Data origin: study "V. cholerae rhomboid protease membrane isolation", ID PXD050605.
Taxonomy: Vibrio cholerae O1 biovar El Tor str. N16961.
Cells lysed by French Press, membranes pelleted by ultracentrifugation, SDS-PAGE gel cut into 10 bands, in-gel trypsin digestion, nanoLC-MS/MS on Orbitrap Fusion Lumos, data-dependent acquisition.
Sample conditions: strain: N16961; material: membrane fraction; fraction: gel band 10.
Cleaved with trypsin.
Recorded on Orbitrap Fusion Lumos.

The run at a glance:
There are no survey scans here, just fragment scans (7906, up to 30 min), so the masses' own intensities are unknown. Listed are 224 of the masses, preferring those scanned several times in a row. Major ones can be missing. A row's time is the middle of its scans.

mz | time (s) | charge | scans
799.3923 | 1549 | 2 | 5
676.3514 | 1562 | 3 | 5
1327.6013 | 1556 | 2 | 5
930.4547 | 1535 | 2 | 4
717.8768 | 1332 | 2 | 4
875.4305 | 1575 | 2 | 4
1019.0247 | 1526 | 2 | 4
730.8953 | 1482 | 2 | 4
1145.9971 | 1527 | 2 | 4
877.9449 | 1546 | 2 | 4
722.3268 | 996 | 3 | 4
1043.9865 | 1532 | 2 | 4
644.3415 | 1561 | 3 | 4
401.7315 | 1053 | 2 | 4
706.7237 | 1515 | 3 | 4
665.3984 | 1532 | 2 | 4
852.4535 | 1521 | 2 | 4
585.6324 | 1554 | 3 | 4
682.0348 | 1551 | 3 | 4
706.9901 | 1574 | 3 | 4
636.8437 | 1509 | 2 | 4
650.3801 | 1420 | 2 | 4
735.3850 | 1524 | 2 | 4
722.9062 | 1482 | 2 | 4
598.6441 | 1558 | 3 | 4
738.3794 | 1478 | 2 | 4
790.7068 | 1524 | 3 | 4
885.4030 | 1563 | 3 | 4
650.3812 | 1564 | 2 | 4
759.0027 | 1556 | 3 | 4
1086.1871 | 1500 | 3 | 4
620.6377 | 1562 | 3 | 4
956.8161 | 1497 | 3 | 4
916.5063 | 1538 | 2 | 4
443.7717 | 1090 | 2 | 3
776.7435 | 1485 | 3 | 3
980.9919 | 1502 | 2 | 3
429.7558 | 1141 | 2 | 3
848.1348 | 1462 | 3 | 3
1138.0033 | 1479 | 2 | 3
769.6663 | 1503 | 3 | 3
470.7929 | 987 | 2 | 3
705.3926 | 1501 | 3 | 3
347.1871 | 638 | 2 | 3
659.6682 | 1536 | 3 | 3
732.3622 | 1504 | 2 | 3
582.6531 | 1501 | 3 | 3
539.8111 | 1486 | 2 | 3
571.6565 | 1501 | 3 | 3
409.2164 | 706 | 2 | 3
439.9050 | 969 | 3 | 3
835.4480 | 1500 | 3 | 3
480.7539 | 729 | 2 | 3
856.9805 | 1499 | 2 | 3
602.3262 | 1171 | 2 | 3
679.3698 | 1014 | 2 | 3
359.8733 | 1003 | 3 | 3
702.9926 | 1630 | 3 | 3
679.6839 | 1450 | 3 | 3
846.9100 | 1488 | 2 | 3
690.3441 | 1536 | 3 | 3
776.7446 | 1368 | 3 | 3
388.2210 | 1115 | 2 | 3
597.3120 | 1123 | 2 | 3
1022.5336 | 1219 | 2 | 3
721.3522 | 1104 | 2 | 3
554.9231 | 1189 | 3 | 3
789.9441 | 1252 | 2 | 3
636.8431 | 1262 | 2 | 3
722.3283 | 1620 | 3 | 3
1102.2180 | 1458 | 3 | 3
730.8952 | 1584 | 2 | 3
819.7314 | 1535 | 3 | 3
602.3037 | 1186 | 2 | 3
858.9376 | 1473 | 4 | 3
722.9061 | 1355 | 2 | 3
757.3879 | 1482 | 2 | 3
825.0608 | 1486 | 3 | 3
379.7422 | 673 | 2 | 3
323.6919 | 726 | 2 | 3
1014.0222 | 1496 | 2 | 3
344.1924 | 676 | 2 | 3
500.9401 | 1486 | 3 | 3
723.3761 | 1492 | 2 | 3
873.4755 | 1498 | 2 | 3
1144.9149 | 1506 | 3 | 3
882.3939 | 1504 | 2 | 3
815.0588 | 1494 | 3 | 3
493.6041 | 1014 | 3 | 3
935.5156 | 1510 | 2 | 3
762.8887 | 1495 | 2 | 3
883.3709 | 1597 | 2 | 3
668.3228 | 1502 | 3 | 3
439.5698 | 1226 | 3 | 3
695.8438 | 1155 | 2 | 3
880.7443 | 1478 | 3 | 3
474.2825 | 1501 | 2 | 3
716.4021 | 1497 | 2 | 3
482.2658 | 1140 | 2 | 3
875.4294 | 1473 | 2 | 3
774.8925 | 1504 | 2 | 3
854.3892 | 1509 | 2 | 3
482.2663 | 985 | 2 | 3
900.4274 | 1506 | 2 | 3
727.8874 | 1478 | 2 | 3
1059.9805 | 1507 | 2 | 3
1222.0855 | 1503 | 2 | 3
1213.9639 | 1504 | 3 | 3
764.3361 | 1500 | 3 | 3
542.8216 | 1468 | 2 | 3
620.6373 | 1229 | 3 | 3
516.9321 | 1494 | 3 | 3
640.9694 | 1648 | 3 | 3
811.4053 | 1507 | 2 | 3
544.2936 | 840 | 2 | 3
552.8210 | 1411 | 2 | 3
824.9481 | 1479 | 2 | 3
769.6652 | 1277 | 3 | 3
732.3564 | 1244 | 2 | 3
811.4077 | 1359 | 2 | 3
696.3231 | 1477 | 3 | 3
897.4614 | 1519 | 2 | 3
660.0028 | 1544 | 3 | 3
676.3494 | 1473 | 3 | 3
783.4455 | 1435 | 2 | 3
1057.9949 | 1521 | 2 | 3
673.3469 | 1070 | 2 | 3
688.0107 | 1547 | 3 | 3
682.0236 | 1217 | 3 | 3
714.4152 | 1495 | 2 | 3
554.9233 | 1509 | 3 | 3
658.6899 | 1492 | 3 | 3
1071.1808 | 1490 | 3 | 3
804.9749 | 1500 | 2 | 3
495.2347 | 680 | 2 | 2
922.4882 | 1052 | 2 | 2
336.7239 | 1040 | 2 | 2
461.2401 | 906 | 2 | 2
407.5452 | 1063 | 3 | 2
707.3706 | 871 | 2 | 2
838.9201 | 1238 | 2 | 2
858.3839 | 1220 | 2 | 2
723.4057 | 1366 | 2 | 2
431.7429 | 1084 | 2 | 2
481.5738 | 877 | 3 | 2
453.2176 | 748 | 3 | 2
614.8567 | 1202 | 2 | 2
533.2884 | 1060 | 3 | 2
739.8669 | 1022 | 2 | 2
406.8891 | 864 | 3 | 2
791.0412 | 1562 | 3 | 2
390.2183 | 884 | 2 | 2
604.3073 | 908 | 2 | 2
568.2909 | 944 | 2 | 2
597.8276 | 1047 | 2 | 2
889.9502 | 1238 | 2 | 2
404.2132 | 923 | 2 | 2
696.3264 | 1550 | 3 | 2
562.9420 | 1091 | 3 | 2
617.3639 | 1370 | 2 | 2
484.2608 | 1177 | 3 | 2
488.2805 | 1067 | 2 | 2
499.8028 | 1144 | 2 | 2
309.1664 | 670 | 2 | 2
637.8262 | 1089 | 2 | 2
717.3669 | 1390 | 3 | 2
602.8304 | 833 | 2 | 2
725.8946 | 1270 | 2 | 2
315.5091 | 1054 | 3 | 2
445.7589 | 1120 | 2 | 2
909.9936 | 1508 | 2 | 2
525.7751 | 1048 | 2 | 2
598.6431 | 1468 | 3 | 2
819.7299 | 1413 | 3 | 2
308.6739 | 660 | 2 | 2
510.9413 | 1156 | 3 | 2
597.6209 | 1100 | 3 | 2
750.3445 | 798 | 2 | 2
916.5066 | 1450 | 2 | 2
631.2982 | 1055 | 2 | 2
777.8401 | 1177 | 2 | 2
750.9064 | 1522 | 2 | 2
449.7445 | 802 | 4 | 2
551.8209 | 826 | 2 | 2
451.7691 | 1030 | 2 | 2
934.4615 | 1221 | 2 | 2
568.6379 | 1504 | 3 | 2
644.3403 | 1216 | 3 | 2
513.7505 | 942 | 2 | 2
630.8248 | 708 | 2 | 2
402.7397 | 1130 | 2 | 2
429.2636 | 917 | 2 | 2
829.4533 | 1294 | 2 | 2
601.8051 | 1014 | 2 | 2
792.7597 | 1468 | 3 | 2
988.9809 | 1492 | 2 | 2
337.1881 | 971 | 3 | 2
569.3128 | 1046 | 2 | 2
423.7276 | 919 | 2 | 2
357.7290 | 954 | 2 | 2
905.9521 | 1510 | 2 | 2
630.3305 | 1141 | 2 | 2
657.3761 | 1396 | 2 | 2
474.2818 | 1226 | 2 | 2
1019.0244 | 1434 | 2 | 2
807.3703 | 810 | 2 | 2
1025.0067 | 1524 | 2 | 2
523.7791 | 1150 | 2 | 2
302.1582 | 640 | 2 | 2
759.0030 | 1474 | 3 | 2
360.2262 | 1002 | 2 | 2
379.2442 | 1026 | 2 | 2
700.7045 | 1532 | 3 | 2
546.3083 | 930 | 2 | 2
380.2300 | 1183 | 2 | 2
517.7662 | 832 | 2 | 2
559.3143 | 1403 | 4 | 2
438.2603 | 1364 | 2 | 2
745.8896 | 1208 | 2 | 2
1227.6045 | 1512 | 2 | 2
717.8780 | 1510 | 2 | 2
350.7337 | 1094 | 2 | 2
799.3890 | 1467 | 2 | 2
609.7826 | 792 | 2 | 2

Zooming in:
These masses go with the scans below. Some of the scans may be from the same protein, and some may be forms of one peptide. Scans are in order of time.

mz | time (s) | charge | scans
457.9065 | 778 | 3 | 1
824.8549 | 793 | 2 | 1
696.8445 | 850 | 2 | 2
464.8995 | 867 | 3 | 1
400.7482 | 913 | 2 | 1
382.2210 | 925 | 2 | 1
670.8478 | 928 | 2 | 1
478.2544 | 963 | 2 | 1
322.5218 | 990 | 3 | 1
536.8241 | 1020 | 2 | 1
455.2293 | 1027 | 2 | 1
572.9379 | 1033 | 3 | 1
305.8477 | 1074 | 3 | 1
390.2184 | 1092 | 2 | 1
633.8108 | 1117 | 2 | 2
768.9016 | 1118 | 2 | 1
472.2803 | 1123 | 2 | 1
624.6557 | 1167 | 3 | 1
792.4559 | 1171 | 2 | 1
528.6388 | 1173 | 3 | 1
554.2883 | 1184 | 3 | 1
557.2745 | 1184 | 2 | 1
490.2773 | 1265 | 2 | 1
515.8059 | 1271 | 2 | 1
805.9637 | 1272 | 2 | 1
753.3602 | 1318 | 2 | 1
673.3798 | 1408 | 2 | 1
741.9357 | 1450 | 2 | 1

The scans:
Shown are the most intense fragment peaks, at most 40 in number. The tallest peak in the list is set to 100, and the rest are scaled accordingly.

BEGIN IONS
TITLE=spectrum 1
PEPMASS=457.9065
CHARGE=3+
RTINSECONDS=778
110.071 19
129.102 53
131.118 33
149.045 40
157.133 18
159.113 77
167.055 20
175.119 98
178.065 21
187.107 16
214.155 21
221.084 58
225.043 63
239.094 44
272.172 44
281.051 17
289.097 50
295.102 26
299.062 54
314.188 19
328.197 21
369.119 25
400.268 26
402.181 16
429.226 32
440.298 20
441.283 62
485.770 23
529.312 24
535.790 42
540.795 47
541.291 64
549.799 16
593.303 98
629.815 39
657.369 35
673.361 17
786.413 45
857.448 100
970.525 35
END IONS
Annotated peaks: y1 175.119; y2 272.172; int. C[+57.0215]Q 289.097; y3 400.268; b3 402.181; y7++ 429.226; y8++ 485.770; y4 529.312; y9-H2O++ 540.795; y9-NH3++ 541.291; y9++ 549.799; y10++ 629.815; y5 657.369; y6 786.413; y7 857.448; y8 970.525
Putative IDs:
#1 IC[+57.0215]QIAEQEKPR, 99%
Protein: DNA repair protein RadA (radA, Q9KPM4)

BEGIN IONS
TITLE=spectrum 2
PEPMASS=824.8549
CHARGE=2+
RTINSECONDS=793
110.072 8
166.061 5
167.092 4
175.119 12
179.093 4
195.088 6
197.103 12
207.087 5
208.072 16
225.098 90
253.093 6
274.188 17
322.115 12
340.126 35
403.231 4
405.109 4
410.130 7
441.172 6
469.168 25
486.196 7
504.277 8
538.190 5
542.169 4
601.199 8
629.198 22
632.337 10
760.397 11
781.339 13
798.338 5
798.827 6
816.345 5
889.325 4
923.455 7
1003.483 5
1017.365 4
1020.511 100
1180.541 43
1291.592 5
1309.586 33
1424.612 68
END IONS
Annotated peaks: immonium H 110.072; y1 175.119; a2 197.103; b2-H2O 207.087; b2 225.098; int. HD 253.093; y2 274.188; b3-H2O 322.115; b3 340.126; y3 403.231; int. DEC[+57.0215] 405.109; a4 441.172; b4 469.168; y4 504.277; int. HDEC[+57.0215] 542.169; b5 629.198; y5 632.337; y6 760.397; y12++ 781.339; precursor-NH3++ 816.345; y7 923.455; y8-NH3 1003.483; b8 1017.365; y8 1020.511; y9 1180.541; y10 1309.586; y11 1424.612
Putative IDs:
#1 SHDEC[+57.0215]PYQQTEVR, 99%
Protein: Ribosome modulation factor (rmf, Q9KRZ9)

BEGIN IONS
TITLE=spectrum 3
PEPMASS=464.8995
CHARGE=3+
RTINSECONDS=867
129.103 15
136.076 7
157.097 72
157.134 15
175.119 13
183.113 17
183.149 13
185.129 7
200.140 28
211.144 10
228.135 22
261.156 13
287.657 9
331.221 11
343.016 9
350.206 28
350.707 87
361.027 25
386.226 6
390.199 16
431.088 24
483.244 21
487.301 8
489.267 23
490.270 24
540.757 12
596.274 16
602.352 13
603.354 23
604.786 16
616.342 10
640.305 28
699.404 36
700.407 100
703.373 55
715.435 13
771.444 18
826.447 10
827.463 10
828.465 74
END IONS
Annotated peaks: immonium Y 136.076; a2 157.134; y1 175.119; b2 185.129; y4++ 287.657; y2 331.221; y7++ 483.244; y8++ 540.757; y9-NH3++ 596.274; y9++ 604.786; y10++ 640.305
Putative IDs:
#1 LAQDYIDQDRR, 99%
Protein: GGDEF family protein (VC_A0080, Q9KN85)
Further peaks fit a co-eluting peptide: VGAPLVEGGK (2+, m/z 463.77): b2 157.097; b3 228.135; y3 261.156; y4 390.199; y5 489.267; y6 602.352; y7 699.404; y9 827.463

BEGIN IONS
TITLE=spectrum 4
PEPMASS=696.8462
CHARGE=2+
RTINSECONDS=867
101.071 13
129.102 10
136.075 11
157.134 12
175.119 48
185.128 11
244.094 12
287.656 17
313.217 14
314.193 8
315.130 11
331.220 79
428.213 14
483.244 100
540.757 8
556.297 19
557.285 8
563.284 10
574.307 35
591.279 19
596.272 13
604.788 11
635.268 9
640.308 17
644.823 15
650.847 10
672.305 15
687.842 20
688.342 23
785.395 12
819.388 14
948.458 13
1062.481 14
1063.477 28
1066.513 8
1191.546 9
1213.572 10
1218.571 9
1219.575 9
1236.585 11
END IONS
Same neutral mass as scan 3, at another charge and at about the same time. The peaks in common include scan 3's b2, y1, y2, y7++, y8++, y9++ and y10++.
Annotated peaks: immonium Q 101.071; immonium Y 136.075; a2 157.134; y1 175.119; b2 185.128; int. QD 244.094; y2-NH3 314.193; int. AQD 315.130; y2 331.220; b4 428.213; y7++ 483.244; y8++ 540.757; y4-H2O 556.297; y4-NH3 557.285; a5 563.284; y4 574.307; b5 591.279; y9-NH3++ 596.272; y9++ 604.788; y10++ 640.308; y5-NH3 672.305; precursor-H2O++ 687.842; precursor-H2O++ isotope 688.342; y6-NH3 785.395; b7 819.388; y7-NH3 948.458; b9 1062.481; y8-NH3 1063.477; y9-NH3 1191.546; b10 1218.571; b10 isotope 1219.575
Putative IDs:
#1 LAQDYIDQDRR, 99%
Protein: GGDEF family protein (VC_A0080, Q9KN85)

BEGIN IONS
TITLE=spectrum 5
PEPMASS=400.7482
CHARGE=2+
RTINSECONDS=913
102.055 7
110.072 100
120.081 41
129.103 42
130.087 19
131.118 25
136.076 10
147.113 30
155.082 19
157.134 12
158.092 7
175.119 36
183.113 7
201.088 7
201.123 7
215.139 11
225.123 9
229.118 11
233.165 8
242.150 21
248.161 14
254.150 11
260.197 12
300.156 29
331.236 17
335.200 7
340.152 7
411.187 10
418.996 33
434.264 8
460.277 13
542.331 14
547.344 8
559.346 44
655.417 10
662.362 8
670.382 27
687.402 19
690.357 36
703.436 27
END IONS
Annotated peaks: immonium E 102.055; y1-H2O 129.103; y1-NH3 130.087; y1 147.113; b2-NH3 225.123; b2 242.150; y2 260.197; int. VEA 300.156; y3 331.236; y6-H2O++ 335.200; y4 460.277; y5 559.346; y6-NH3 670.382; y6 687.402
Putative IDs:
#1 LQVEAIK, 98%
Protein: Aspartate carbamoyltransferase regulatory chain (pyrI, Q9KP65)

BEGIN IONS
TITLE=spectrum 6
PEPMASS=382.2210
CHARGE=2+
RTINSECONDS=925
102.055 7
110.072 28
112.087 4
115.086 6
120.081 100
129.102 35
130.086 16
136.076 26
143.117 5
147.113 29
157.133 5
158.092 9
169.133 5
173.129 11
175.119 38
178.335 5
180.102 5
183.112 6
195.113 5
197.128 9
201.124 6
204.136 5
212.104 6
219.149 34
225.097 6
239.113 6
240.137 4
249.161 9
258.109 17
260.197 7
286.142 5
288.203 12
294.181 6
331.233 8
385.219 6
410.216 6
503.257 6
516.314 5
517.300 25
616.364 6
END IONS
Annotated peaks: immonium F 120.081; y1-H2O 129.102; y1-NH3 130.086; y1 147.113; a2 219.149; int. ADA 258.109; y2 260.197; int. VAD 286.142; y3 331.233; y5 517.300; y6 616.364
Putative IDs:
#1 FVADAIK, 85%
Protein: GGDEF family protein (VC_A0080, Q9KN85)

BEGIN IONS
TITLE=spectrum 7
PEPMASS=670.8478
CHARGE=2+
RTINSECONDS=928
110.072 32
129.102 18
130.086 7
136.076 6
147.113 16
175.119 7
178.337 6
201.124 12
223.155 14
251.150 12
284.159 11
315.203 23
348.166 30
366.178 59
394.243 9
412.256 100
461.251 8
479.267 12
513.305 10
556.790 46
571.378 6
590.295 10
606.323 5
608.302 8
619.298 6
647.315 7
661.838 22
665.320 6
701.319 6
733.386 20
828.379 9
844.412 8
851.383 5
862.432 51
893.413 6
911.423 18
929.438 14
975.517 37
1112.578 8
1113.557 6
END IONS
Annotated peaks: immonium H 110.072; y1-H2O 129.102; y1-NH3 130.086; immonium Y 136.076; y1 147.113; a2 201.124; int. HI-CO 223.155; int. HI 251.150; y3 315.203; b3-H2O 348.166; b3 366.178; y4-H2O 394.243; y4 412.256; b4-H2O 461.251; b4 479.267; y5 513.305; y10++ 556.790; b5-H2O 590.295; y11++ 606.323; b5 608.302; b6-H2O 647.315; precursor-H2O++ 661.838; b6 665.320; y7 733.386; y8-H2O 844.412; y8 862.432; b8-H2O 911.423; b8 929.438; y9 975.517; y10 1112.578
Putative IDs:
#1 EVHIEGYTPPAK, 99%
Protein: Probable Fe(2+)-trafficking protein (VC_0451, Q9KUR4)

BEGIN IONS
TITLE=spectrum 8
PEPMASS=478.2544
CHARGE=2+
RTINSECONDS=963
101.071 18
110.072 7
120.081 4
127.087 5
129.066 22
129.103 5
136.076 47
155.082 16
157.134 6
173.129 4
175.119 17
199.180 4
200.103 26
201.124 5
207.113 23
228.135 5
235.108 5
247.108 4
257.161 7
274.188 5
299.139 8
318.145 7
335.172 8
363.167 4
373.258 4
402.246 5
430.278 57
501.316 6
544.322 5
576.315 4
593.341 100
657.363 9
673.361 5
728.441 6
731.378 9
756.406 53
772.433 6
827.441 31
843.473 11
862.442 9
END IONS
Annotated peaks: a2 101.071; b2 129.066; immonium Y 136.076; y1 175.119; b3 200.103; int. AY-CO 207.113; int. AY 235.108; y2-NH3 257.161; y2 274.188; a4 335.172; b4 363.167; y3 373.258; y4 430.278; y5-NH3 576.315; y5 593.341; y6 756.406; y7 827.441
Putative IDs:
#1 GAAYYGVVR, 99%
Protein: DnaK-related protein (VC_1374, Q9KS85)

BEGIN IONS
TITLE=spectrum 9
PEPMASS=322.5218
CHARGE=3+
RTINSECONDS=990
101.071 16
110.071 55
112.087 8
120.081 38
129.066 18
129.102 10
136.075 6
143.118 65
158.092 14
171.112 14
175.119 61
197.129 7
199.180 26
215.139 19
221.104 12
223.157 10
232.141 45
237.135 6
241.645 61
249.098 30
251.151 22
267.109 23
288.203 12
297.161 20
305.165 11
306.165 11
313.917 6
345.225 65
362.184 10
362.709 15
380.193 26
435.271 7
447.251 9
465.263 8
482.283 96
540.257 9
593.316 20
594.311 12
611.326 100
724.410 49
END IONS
Annotated peaks: a2 101.071; immonium H 110.071; immonium R-NH3 112.087; b2 129.066; int. GL-CO 143.118; y1-NH3 158.092; int. GL 171.112; y1 175.119; int. HL-CO 223.157; y2 232.141; y4++ 241.645; int. EH-H2O 249.098; int. HL 251.151; int. EH 267.109; y5-H2O++ 297.161; y5++ 306.165; y3 345.225; int. IEH-H2O 362.184; y6++ 362.709; int. IEH 380.193; y4 482.283; y5-H2O 593.316; y5 611.326; y6 724.410
Putative IDs:
#1 AGLIEHLGR, 99%
Protein: cyclic-guanylate-specific phosphodiesterase (VC_0653, Q9KU70)

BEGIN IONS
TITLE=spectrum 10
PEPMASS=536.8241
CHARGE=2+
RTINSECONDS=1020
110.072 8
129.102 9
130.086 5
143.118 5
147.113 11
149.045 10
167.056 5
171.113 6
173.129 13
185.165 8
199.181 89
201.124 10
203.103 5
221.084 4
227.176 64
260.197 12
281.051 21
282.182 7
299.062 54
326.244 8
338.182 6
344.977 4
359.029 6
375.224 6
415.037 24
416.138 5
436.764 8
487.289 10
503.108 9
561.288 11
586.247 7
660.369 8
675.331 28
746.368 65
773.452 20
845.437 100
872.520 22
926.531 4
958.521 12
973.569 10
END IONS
Annotated peaks: y1-H2O 129.102; y1-NH3 130.086; y1 147.113; a2 173.129; b2 201.124; b3-H2O 282.182; y7++ 436.764; y8++ 487.289; y5 660.369; y6 773.452; y7 872.520; b8 926.531; y8 973.569
Putative IDs:
#1 VTVLDRIEK, 99%
Protein: UDP-glucose 4-epimerase (VC_A0774, Q9KLH0)

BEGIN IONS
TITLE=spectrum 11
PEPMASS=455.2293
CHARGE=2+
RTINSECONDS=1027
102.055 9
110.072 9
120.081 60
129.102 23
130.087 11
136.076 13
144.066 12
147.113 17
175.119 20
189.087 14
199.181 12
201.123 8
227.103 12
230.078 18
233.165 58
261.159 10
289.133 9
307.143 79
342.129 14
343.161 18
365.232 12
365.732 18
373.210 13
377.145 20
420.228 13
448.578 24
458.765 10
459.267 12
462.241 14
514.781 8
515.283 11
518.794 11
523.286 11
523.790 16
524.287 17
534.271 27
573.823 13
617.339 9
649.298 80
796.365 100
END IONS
Annotated peaks: immonium F 120.081; y1-H2O 129.102; y1-NH3 130.087; y1 147.113; int. DN 230.078; a2 233.165; b2 261.159; y2-H2O 289.133; y2 307.143; int. DNI 343.161; int. FDN 377.145; y3 420.228; y4 534.271; y5 649.298; y6 796.365
Putative IDs:
#1 IFDNIC[+57.0215]K, 99%
Protein: Probable Fe(2+)-trafficking protein (VC_0451, Q9KUR4)

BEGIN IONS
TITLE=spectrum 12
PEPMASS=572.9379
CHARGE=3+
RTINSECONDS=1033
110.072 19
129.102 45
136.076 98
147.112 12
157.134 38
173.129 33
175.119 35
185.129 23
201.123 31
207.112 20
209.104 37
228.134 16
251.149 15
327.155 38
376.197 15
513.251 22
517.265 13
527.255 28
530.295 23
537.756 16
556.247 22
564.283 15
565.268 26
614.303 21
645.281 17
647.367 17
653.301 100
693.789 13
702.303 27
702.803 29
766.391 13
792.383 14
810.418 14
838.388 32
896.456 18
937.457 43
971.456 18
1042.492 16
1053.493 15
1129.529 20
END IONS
Annotated peaks: immonium H 110.072; a2 173.129; y1 175.119; b2 201.123; y3 376.197; y4 513.251; y10++ 565.268; y5 614.303; y11++ 645.281; y12-NH3++ 693.789; y12++ 702.303; y12++ isotope 702.803; y8 971.456; y9 1042.492; y10 1129.529
Putative IDs:
#1 LSINC[+57.0215]SADELTHSNR, 99%
Protein: GGDEF family protein (VC_A0080, Q9KN85)

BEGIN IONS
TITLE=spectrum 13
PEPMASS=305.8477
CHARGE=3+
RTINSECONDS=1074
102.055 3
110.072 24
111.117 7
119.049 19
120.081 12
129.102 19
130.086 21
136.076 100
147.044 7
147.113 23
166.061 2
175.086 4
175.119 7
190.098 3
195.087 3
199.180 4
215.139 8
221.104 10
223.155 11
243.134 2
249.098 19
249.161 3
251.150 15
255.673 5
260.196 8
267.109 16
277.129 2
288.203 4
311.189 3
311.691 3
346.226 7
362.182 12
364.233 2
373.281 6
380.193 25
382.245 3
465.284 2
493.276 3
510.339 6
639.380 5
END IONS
Annotated peaks: immonium E 102.055; immonium H 110.072; y1-H2O 129.102; y1-NH3 130.086; immonium Y 136.076; y1 147.113; int. LE-CO 215.139; int. HL-CO 223.155; int. LE 243.134; int. EH-H2O 249.098; a2 249.161; int. HL 251.150; y4++ 255.673; y2 260.196; int. EH 267.109; y5-H2O++ 311.189; int. LEH-H2O 362.182; int. HLL 364.233; y3 373.281; int. LEH 380.193; int. LEHL 493.276; y4 510.339; y5 639.380
Putative IDs:
#1 YLEHLLK, 99%
Protein: GGDEF family protein (VC_A0080, Q9KN85)

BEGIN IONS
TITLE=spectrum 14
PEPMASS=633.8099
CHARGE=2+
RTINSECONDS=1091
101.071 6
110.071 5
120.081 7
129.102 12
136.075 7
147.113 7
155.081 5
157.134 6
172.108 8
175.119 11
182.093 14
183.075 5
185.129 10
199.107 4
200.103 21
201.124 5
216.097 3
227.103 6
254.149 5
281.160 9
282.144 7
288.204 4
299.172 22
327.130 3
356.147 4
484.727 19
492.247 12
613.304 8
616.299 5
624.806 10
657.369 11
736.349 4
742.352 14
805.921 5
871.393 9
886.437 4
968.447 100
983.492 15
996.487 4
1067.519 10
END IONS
Annotated peaks: a1 101.071; immonium F 120.081; immonium Y 136.075; a2 172.108; y1 175.119; b2-H2O 182.093; b2-NH3 183.075; int. PE-CO 199.107; b2 200.103; int. PE 227.103; b3-H2O 281.160; b3-NH3 282.144; b3 299.172; int. PEE 356.147; y8++ 484.727; y5 613.304; precursor-H2O++ 624.806; y6 742.352; y7 871.393; y8 968.447; y9 1067.519
Putative IDs:
#1 QAVPEEGYAFR, 99%
Protein: GGDEF family protein (VC_A0080, Q9KN85)

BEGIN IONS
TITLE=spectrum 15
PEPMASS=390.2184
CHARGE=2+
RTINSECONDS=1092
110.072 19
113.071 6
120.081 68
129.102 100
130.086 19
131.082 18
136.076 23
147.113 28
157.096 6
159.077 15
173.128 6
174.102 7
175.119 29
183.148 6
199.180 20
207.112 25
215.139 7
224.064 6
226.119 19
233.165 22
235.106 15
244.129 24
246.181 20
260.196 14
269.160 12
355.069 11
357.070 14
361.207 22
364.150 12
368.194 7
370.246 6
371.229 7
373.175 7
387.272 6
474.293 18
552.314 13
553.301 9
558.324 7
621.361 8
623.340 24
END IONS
Annotated peaks: immonium F 120.081; a2 129.102; y1-NH3 130.086; y1 147.113; b2 157.096; int. SF-CO 207.112; b3-H2O 226.119; int. SF 235.106; b3 244.129; y2 260.196; int. SFE 364.150; y3-H2O 371.229; y5 623.340
Putative IDs:
#1 GVSFELK, 30%
Protein: Lipoprotein-releasing system ATP-binding protein LolD (lolD, P57066), if the peptide is right

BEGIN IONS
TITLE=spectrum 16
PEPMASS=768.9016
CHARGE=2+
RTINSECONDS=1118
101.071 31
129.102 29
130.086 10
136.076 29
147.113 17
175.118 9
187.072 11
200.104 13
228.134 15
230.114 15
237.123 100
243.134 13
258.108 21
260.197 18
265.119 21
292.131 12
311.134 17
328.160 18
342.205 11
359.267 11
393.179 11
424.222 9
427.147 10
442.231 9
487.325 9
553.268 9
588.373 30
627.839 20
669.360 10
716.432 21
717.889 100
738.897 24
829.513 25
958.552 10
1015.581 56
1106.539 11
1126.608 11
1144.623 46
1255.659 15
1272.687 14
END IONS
Annotated peaks: immonium Q 101.071; y1-H2O 129.102; y1-NH3 130.086; immonium Y 136.076; y1 147.113; int. EG 187.072; int. QV 228.134; int. QT 230.114; a2 237.123; int. EL 243.134; int. QE 258.108; y2 260.197; b2 265.119; int. YQ 292.131; y3 359.267; b3 393.179; y4 487.325; y5 588.373; y11-H2O++ 627.839; y6 716.432; y7 829.513; y8 958.552; y9 1015.581; y10-H2O 1126.608; y10 1144.623; y11-NH3 1255.659; y11 1272.687
Putative IDs:
#1 TYQEGELQTQVLK, 99%
Protein: Lipoprotein-releasing system ATP-binding protein LolD (lolD, P57066)

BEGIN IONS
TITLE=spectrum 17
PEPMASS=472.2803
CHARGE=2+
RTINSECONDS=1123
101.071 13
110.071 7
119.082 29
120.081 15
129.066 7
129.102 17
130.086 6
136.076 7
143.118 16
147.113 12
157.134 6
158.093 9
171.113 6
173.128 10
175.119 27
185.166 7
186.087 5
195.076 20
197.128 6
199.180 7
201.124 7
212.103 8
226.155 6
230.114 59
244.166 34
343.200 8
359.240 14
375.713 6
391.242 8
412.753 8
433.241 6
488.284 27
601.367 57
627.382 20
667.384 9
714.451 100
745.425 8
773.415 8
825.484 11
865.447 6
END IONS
Annotated peaks: immonium Q 101.071; y1-NH3 158.093; y1 175.119; b2-H2O 212.103; b2 230.114; b3 343.200; y3 359.240; y7-H2O++ 412.753; y4 488.284; y5 601.367; y6 714.451; y7-NH3 825.484
Putative IDs:
#1 TQIIEALR, 99%
Protein: GGDEF family protein (VC_A0080, Q9KN85)

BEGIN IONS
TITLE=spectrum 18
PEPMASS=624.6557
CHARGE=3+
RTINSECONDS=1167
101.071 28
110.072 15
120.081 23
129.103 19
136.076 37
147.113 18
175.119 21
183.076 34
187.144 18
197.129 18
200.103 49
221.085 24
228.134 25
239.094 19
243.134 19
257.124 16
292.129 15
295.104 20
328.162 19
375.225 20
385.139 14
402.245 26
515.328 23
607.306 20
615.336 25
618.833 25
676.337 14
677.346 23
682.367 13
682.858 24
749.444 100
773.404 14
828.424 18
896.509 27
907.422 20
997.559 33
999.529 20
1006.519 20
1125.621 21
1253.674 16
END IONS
Annotated peaks: immonium Q 101.071; immonium H 110.072; immonium F 120.081; immonium Y 136.076; y1 175.119; b2-NH3 183.076; b2 200.103; int. LN 228.134; int. QQ 257.124; int. QY 292.129; b3 328.162; y6++ 375.225; y3 402.245; y4 515.328; y10-NH3++ 618.833; y11-H2O++ 682.367; y11-NH3++ 682.858; y6 749.444; y13-NH3++ 828.424; y7 896.509; y8 997.559; y9 1125.621; y10 1253.674
Putative IDs:
#1 AQQYQQQTFPHILNR, 99%
Protein: Membrane-bound lytic murein transglycosylase A (mltA, Q9KPQ4)

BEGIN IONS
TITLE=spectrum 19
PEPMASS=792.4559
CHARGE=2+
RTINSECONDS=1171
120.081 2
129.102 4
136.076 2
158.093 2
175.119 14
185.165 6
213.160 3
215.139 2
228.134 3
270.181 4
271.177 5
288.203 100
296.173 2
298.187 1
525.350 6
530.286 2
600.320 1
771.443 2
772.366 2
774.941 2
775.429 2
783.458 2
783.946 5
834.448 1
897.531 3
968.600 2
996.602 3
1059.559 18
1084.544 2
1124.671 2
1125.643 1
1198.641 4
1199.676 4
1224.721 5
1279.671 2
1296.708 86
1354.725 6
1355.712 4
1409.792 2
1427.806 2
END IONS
Annotated peaks: immonium F 120.081; y1-NH3 158.093; y1 175.119; a2 185.165; b2 213.160; int. VQ 228.134; b3 270.181; y2-NH3 271.177; y2 288.203; b5 525.350; y9++ 530.286; precursor-NH3++ 783.946; y7 834.448; b8 897.531; a9 968.600; b9 996.602; y9 1059.559; y10-NH3 1198.641; b12-NH3 1279.671; b12 1296.708; y12-NH3 1354.725; b13 1409.792
Putative IDs:
#1 VIGVRPQFVQGDIR, 99%
Protein: UDP-glucose 4-epimerase (VC_A0774, Q9KLH0)

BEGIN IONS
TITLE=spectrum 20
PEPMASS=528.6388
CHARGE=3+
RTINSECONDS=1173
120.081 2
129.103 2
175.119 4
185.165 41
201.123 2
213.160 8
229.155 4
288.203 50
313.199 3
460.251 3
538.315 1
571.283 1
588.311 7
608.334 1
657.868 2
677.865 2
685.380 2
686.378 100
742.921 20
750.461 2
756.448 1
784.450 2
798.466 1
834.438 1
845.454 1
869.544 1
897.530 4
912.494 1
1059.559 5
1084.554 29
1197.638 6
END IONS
Same neutral mass as scan 19, in a different charge state and at about the same time. Recurring here: that scan's b2, b8, y1, y2 and y9.
Annotated peaks: immonium F 120.081; y1 175.119; a2 185.165; b2 213.160; y2 288.203; int. GVR 313.199; y4 460.251; y5-NH3 571.283; y5 588.311; y10++ 608.334; y11++ 657.868; y12-NH3++ 677.865; y12++ 686.378; y13++ 742.921; b7 750.461; b8 897.530; y9 1059.559
Putative IDs:
#1 VIGVRPQFVQGDIR, 99%
Protein: UDP-glucose 4-epimerase (VC_A0774, Q9KLH0)

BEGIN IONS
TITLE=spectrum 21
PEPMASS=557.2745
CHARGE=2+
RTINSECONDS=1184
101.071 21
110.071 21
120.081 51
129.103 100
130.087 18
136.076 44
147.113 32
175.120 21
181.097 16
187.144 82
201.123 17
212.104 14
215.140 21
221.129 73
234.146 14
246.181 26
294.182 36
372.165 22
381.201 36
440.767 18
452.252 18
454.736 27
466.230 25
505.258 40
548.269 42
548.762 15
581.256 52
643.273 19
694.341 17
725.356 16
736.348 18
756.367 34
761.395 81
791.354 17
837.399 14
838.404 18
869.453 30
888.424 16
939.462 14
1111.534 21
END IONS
Annotated peaks: a1 101.071; immonium F 120.081; y1-H2O 129.103; y1-NH3 130.087; immonium Y 136.076; y1 147.113; y2 234.146; y4 452.252; precursor-H2O++ 548.269; precursor-NH3++ 548.762; y6 725.356; b6-H2O 791.354; y7 888.424
Putative IDs:
#1 QPYC[+57.0215]LFASK, 99%
Protein: GGDEF family protein (VC_A0080, Q9KN85)

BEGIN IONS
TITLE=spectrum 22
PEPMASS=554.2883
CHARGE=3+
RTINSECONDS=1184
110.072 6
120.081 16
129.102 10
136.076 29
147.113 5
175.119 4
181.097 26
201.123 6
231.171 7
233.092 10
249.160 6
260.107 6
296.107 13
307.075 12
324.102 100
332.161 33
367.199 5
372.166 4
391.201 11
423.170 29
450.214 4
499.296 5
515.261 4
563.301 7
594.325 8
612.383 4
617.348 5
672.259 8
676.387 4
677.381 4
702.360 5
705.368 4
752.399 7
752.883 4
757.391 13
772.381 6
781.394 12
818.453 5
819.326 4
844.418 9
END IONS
Annotated peaks: immonium H 110.072; a2 129.102; immonium Y 136.076; y1 147.113; y13++ 702.360; y7 752.399; y14++ 752.883; y15++ 781.394
Putative IDs:
#1 VGTC[+57.0215]AGLHIYNLGTGK, 90%
Protein: UDP-glucose 4-epimerase (VC_A0774, Q9KLH0)

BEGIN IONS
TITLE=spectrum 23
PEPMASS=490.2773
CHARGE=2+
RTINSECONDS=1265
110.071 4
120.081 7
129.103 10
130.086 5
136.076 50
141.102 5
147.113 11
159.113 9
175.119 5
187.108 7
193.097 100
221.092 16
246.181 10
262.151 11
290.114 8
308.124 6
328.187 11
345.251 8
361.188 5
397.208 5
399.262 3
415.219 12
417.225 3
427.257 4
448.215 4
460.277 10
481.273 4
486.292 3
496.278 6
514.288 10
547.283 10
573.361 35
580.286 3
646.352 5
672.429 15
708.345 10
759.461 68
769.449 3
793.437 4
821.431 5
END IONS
Annotated peaks: y1-H2O 129.103; y1-NH3 130.086; immonium Y 136.076; y1 147.113; int. SV-CO 159.113; int. SV 187.108; a2 193.097; b2 221.092; y2 246.181; b3-H2O 290.114; b3 308.124; int. VLD 328.187; y3 345.251; int. SVLD 415.219; int. VLDV 427.257; y4 460.277; precursor-H2O++ 481.273; y5 573.361; y6 672.429; y7 759.461
Putative IDs:
#1 GYSVLDVVK, 99%
Protein: UDP-glucose 4-epimerase (VC_A0774, Q9KLH0)

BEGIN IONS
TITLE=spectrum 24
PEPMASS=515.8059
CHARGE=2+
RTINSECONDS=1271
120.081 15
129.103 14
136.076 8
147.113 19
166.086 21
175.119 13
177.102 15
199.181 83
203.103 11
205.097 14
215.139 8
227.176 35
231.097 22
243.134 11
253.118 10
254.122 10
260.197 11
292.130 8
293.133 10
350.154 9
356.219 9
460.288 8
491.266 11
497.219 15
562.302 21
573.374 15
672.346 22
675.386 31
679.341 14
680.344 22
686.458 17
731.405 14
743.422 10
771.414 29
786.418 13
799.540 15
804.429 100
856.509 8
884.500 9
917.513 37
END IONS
Annotated peaks: y1-H2O 129.103; y1 147.113; a2 199.181; int. LE-CO 215.139; b2 227.176; int. LE 243.134; b3 356.219; y4 491.266; y5 562.302; y6 675.386; y7-H2O 786.418; y7 804.429; b8 884.500; y8 917.513
Putative IDs:
#1 ILELAC[+57.0215]IAK, 90%
Protein: GGDEF family protein (VC_A0080, Q9KN85)

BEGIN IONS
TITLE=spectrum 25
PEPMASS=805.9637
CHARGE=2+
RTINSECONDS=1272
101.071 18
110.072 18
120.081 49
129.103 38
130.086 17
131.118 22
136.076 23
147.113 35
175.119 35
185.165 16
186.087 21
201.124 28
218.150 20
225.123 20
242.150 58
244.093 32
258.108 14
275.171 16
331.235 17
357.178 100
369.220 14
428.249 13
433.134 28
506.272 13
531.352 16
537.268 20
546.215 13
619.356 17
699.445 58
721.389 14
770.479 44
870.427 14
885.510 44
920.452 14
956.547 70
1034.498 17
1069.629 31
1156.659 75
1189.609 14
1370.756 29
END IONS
Annotated peaks: no ion series assigned
Putative IDs: no confident match

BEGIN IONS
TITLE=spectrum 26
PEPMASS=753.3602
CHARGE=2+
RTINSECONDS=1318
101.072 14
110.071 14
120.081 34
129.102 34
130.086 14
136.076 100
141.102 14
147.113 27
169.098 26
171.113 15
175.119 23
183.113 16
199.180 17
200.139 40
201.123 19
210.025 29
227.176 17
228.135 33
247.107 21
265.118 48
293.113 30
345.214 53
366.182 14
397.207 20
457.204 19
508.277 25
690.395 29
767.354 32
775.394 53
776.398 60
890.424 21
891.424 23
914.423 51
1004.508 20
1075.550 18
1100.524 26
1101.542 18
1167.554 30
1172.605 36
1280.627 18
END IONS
Annotated peaks: immonium F 120.081; y1-H2O 129.102; y1-NH3 130.086; immonium Y 136.076; y1 147.113; a2 265.118; b2 293.113; y3 345.214; y4 508.277; y7 767.354; y8 914.423; y10 1100.524
Putative IDs:
#1 EYLSVFGSDYPTK, 99%
Protein: UDP-glucose 4-epimerase (VC_A0774, Q9KLH0)

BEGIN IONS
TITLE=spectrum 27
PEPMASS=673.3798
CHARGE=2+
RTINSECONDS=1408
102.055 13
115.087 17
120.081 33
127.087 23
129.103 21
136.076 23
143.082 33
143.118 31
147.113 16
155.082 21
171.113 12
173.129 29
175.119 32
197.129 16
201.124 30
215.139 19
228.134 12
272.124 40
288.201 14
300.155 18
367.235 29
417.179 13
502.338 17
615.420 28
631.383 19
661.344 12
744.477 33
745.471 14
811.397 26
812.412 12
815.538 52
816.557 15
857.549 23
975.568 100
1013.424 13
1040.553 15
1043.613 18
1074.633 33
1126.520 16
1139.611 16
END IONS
Annotated peaks: immonium E 102.055; a2 115.087; b2 143.082; y1 175.119; b3 272.124; y2 288.201; int. AEV 300.155; y4 502.338; y5 615.420; y7 815.538; y8 975.568; b10-H2O 1040.553; y9 1074.633
Putative IDs:
#1 AAEVC[+57.0215]SILTILR, 99%
Protein: GGDEF family protein (VC_A0080, Q9KN85)

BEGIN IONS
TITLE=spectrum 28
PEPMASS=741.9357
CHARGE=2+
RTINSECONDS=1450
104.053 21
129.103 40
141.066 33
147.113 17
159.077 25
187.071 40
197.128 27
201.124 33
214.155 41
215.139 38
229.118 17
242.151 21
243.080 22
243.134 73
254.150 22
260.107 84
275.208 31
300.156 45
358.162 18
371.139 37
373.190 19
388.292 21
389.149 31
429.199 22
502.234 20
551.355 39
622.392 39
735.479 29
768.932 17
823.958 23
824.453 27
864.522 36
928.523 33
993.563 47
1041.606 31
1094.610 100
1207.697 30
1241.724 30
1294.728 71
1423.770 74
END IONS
Annotated peaks: a2 214.155; b2 242.151; y8 928.523; y9 1041.606; y11 1241.724
Putative IDs:
#1 QLTVIENIINLGR, 90%
Protein: cyclic-guanylate-specific phosphodiesterase (VC_0653, Q9KU70)
Further peaks fit a co-eluting peptide: ADLEMQIESLTEELAYLKK (3+, m/z 742.05): y1 147.113; b2 187.071; y2 275.208; b3 300.156; y3 388.292; b4 429.199; y4 551.355; y5 622.392; y6 735.479; y7 864.522; y8 993.563; y9 1094.610; y10 1207.697; y11 1294.728; y12 1423.770

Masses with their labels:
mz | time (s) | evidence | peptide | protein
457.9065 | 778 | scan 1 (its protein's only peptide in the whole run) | IC[+57.0215]QIAEQEKPR | radA (rests on one peptide)
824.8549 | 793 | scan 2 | SHDEC[+57.0215]PYQQTEVR | rmf
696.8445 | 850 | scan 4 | LAQDYIDQDRR | GGDEF family protein (Q9KN85)
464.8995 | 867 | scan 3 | LAQDYIDQDRR | GGDEF family protein (Q9KN85)
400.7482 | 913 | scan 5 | LQVEAIK | pyrI
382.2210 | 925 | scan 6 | FVADAIK | GGDEF family protein (Q9KN85)
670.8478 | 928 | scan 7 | EVHIEGYTPPAK | VC_0451
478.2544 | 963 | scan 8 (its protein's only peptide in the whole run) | GAAYYGVVR | DnaK-related protein (Q9KS85) (rests on one peptide)
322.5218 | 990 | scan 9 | AGLIEHLGR | cyclic-guanylate-specific phosphodiesterase (Q9KU70)
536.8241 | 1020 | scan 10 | VTVLDRIEK | UDP-glucose 4-epimerase (Q9KLH0)
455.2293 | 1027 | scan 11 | IFDNIC[+57.0215]K | VC_0451
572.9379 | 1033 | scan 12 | LSINC[+57.0215]SADELTHSNR | GGDEF family protein (Q9KN85)
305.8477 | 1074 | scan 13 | YLEHLLK | GGDEF family protein (Q9KN85)
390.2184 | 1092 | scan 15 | GVSFELK (only a guess) | lolD, if the peptide is right
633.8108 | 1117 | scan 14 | QAVPEEGYAFR | GGDEF family protein (Q9KN85)
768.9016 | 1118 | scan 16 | TYQEGELQTQVLK | lolD
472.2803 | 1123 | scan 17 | TQIIEALR | GGDEF family protein (Q9KN85)
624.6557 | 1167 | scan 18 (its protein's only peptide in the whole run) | AQQYQQQTFPHILNR | mltA (rests on one peptide)
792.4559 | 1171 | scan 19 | VIGVRPQFVQGDIR | UDP-glucose 4-epimerase (Q9KLH0)
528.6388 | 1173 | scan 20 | VIGVRPQFVQGDIR | UDP-glucose 4-epimerase (Q9KLH0)
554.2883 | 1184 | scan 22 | VGTC[+57.0215]AGLHIYNLGTGK | UDP-glucose 4-epimerase (Q9KLH0)
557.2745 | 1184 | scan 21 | QPYC[+57.0215]LFASK | GGDEF family protein (Q9KN85)
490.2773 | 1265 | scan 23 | GYSVLDVVK | UDP-glucose 4-epimerase (Q9KLH0)
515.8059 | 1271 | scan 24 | ILELAC[+57.0215]IAK | GGDEF family protein (Q9KN85)
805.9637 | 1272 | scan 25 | unknown | -
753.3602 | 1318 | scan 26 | EYLSVFGSDYPTK | UDP-glucose 4-epimerase (Q9KLH0)
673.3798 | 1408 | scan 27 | AAEVC[+57.0215]SILTILR | GGDEF family protein (Q9KN85)
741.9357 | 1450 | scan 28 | QLTVIENIINLGR | cyclic-guanylate-specific phosphodiesterase (Q9KU70)

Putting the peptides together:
- Scans 3, 4, 6, 12, 13, 14, 17, 21, 24 and 27: 9 peptides of GGDEF family protein (VC_A0080, Q9KN85). These scans cover residues 88-96, 237-254, 280-290, 346-353, 419-427, 440-461 and 486-497 of its 607 residues.
- Scans 7 and 11: 2 peptides of Probable Fe(2+)-trafficking protein (VC_0451, Q9KUR4). These scans cover residues 30-36 and 79-90 of its 90 residues.
- Scans 9 and 28: 2 peptides of cyclic-guanylate-specific phosphodiesterase (VC_0653, Q9KU70). These scans cover residues 484-492 and 616-628 of its 684 residues.
- Scans 10, 19, 20, 22, 23 and 26: 5 peptides of UDP-glucose 4-epimerase (VC_A0774, Q9KLH0). These scans cover residues 38-60, 212-224 and 249-273 of its 338 residues.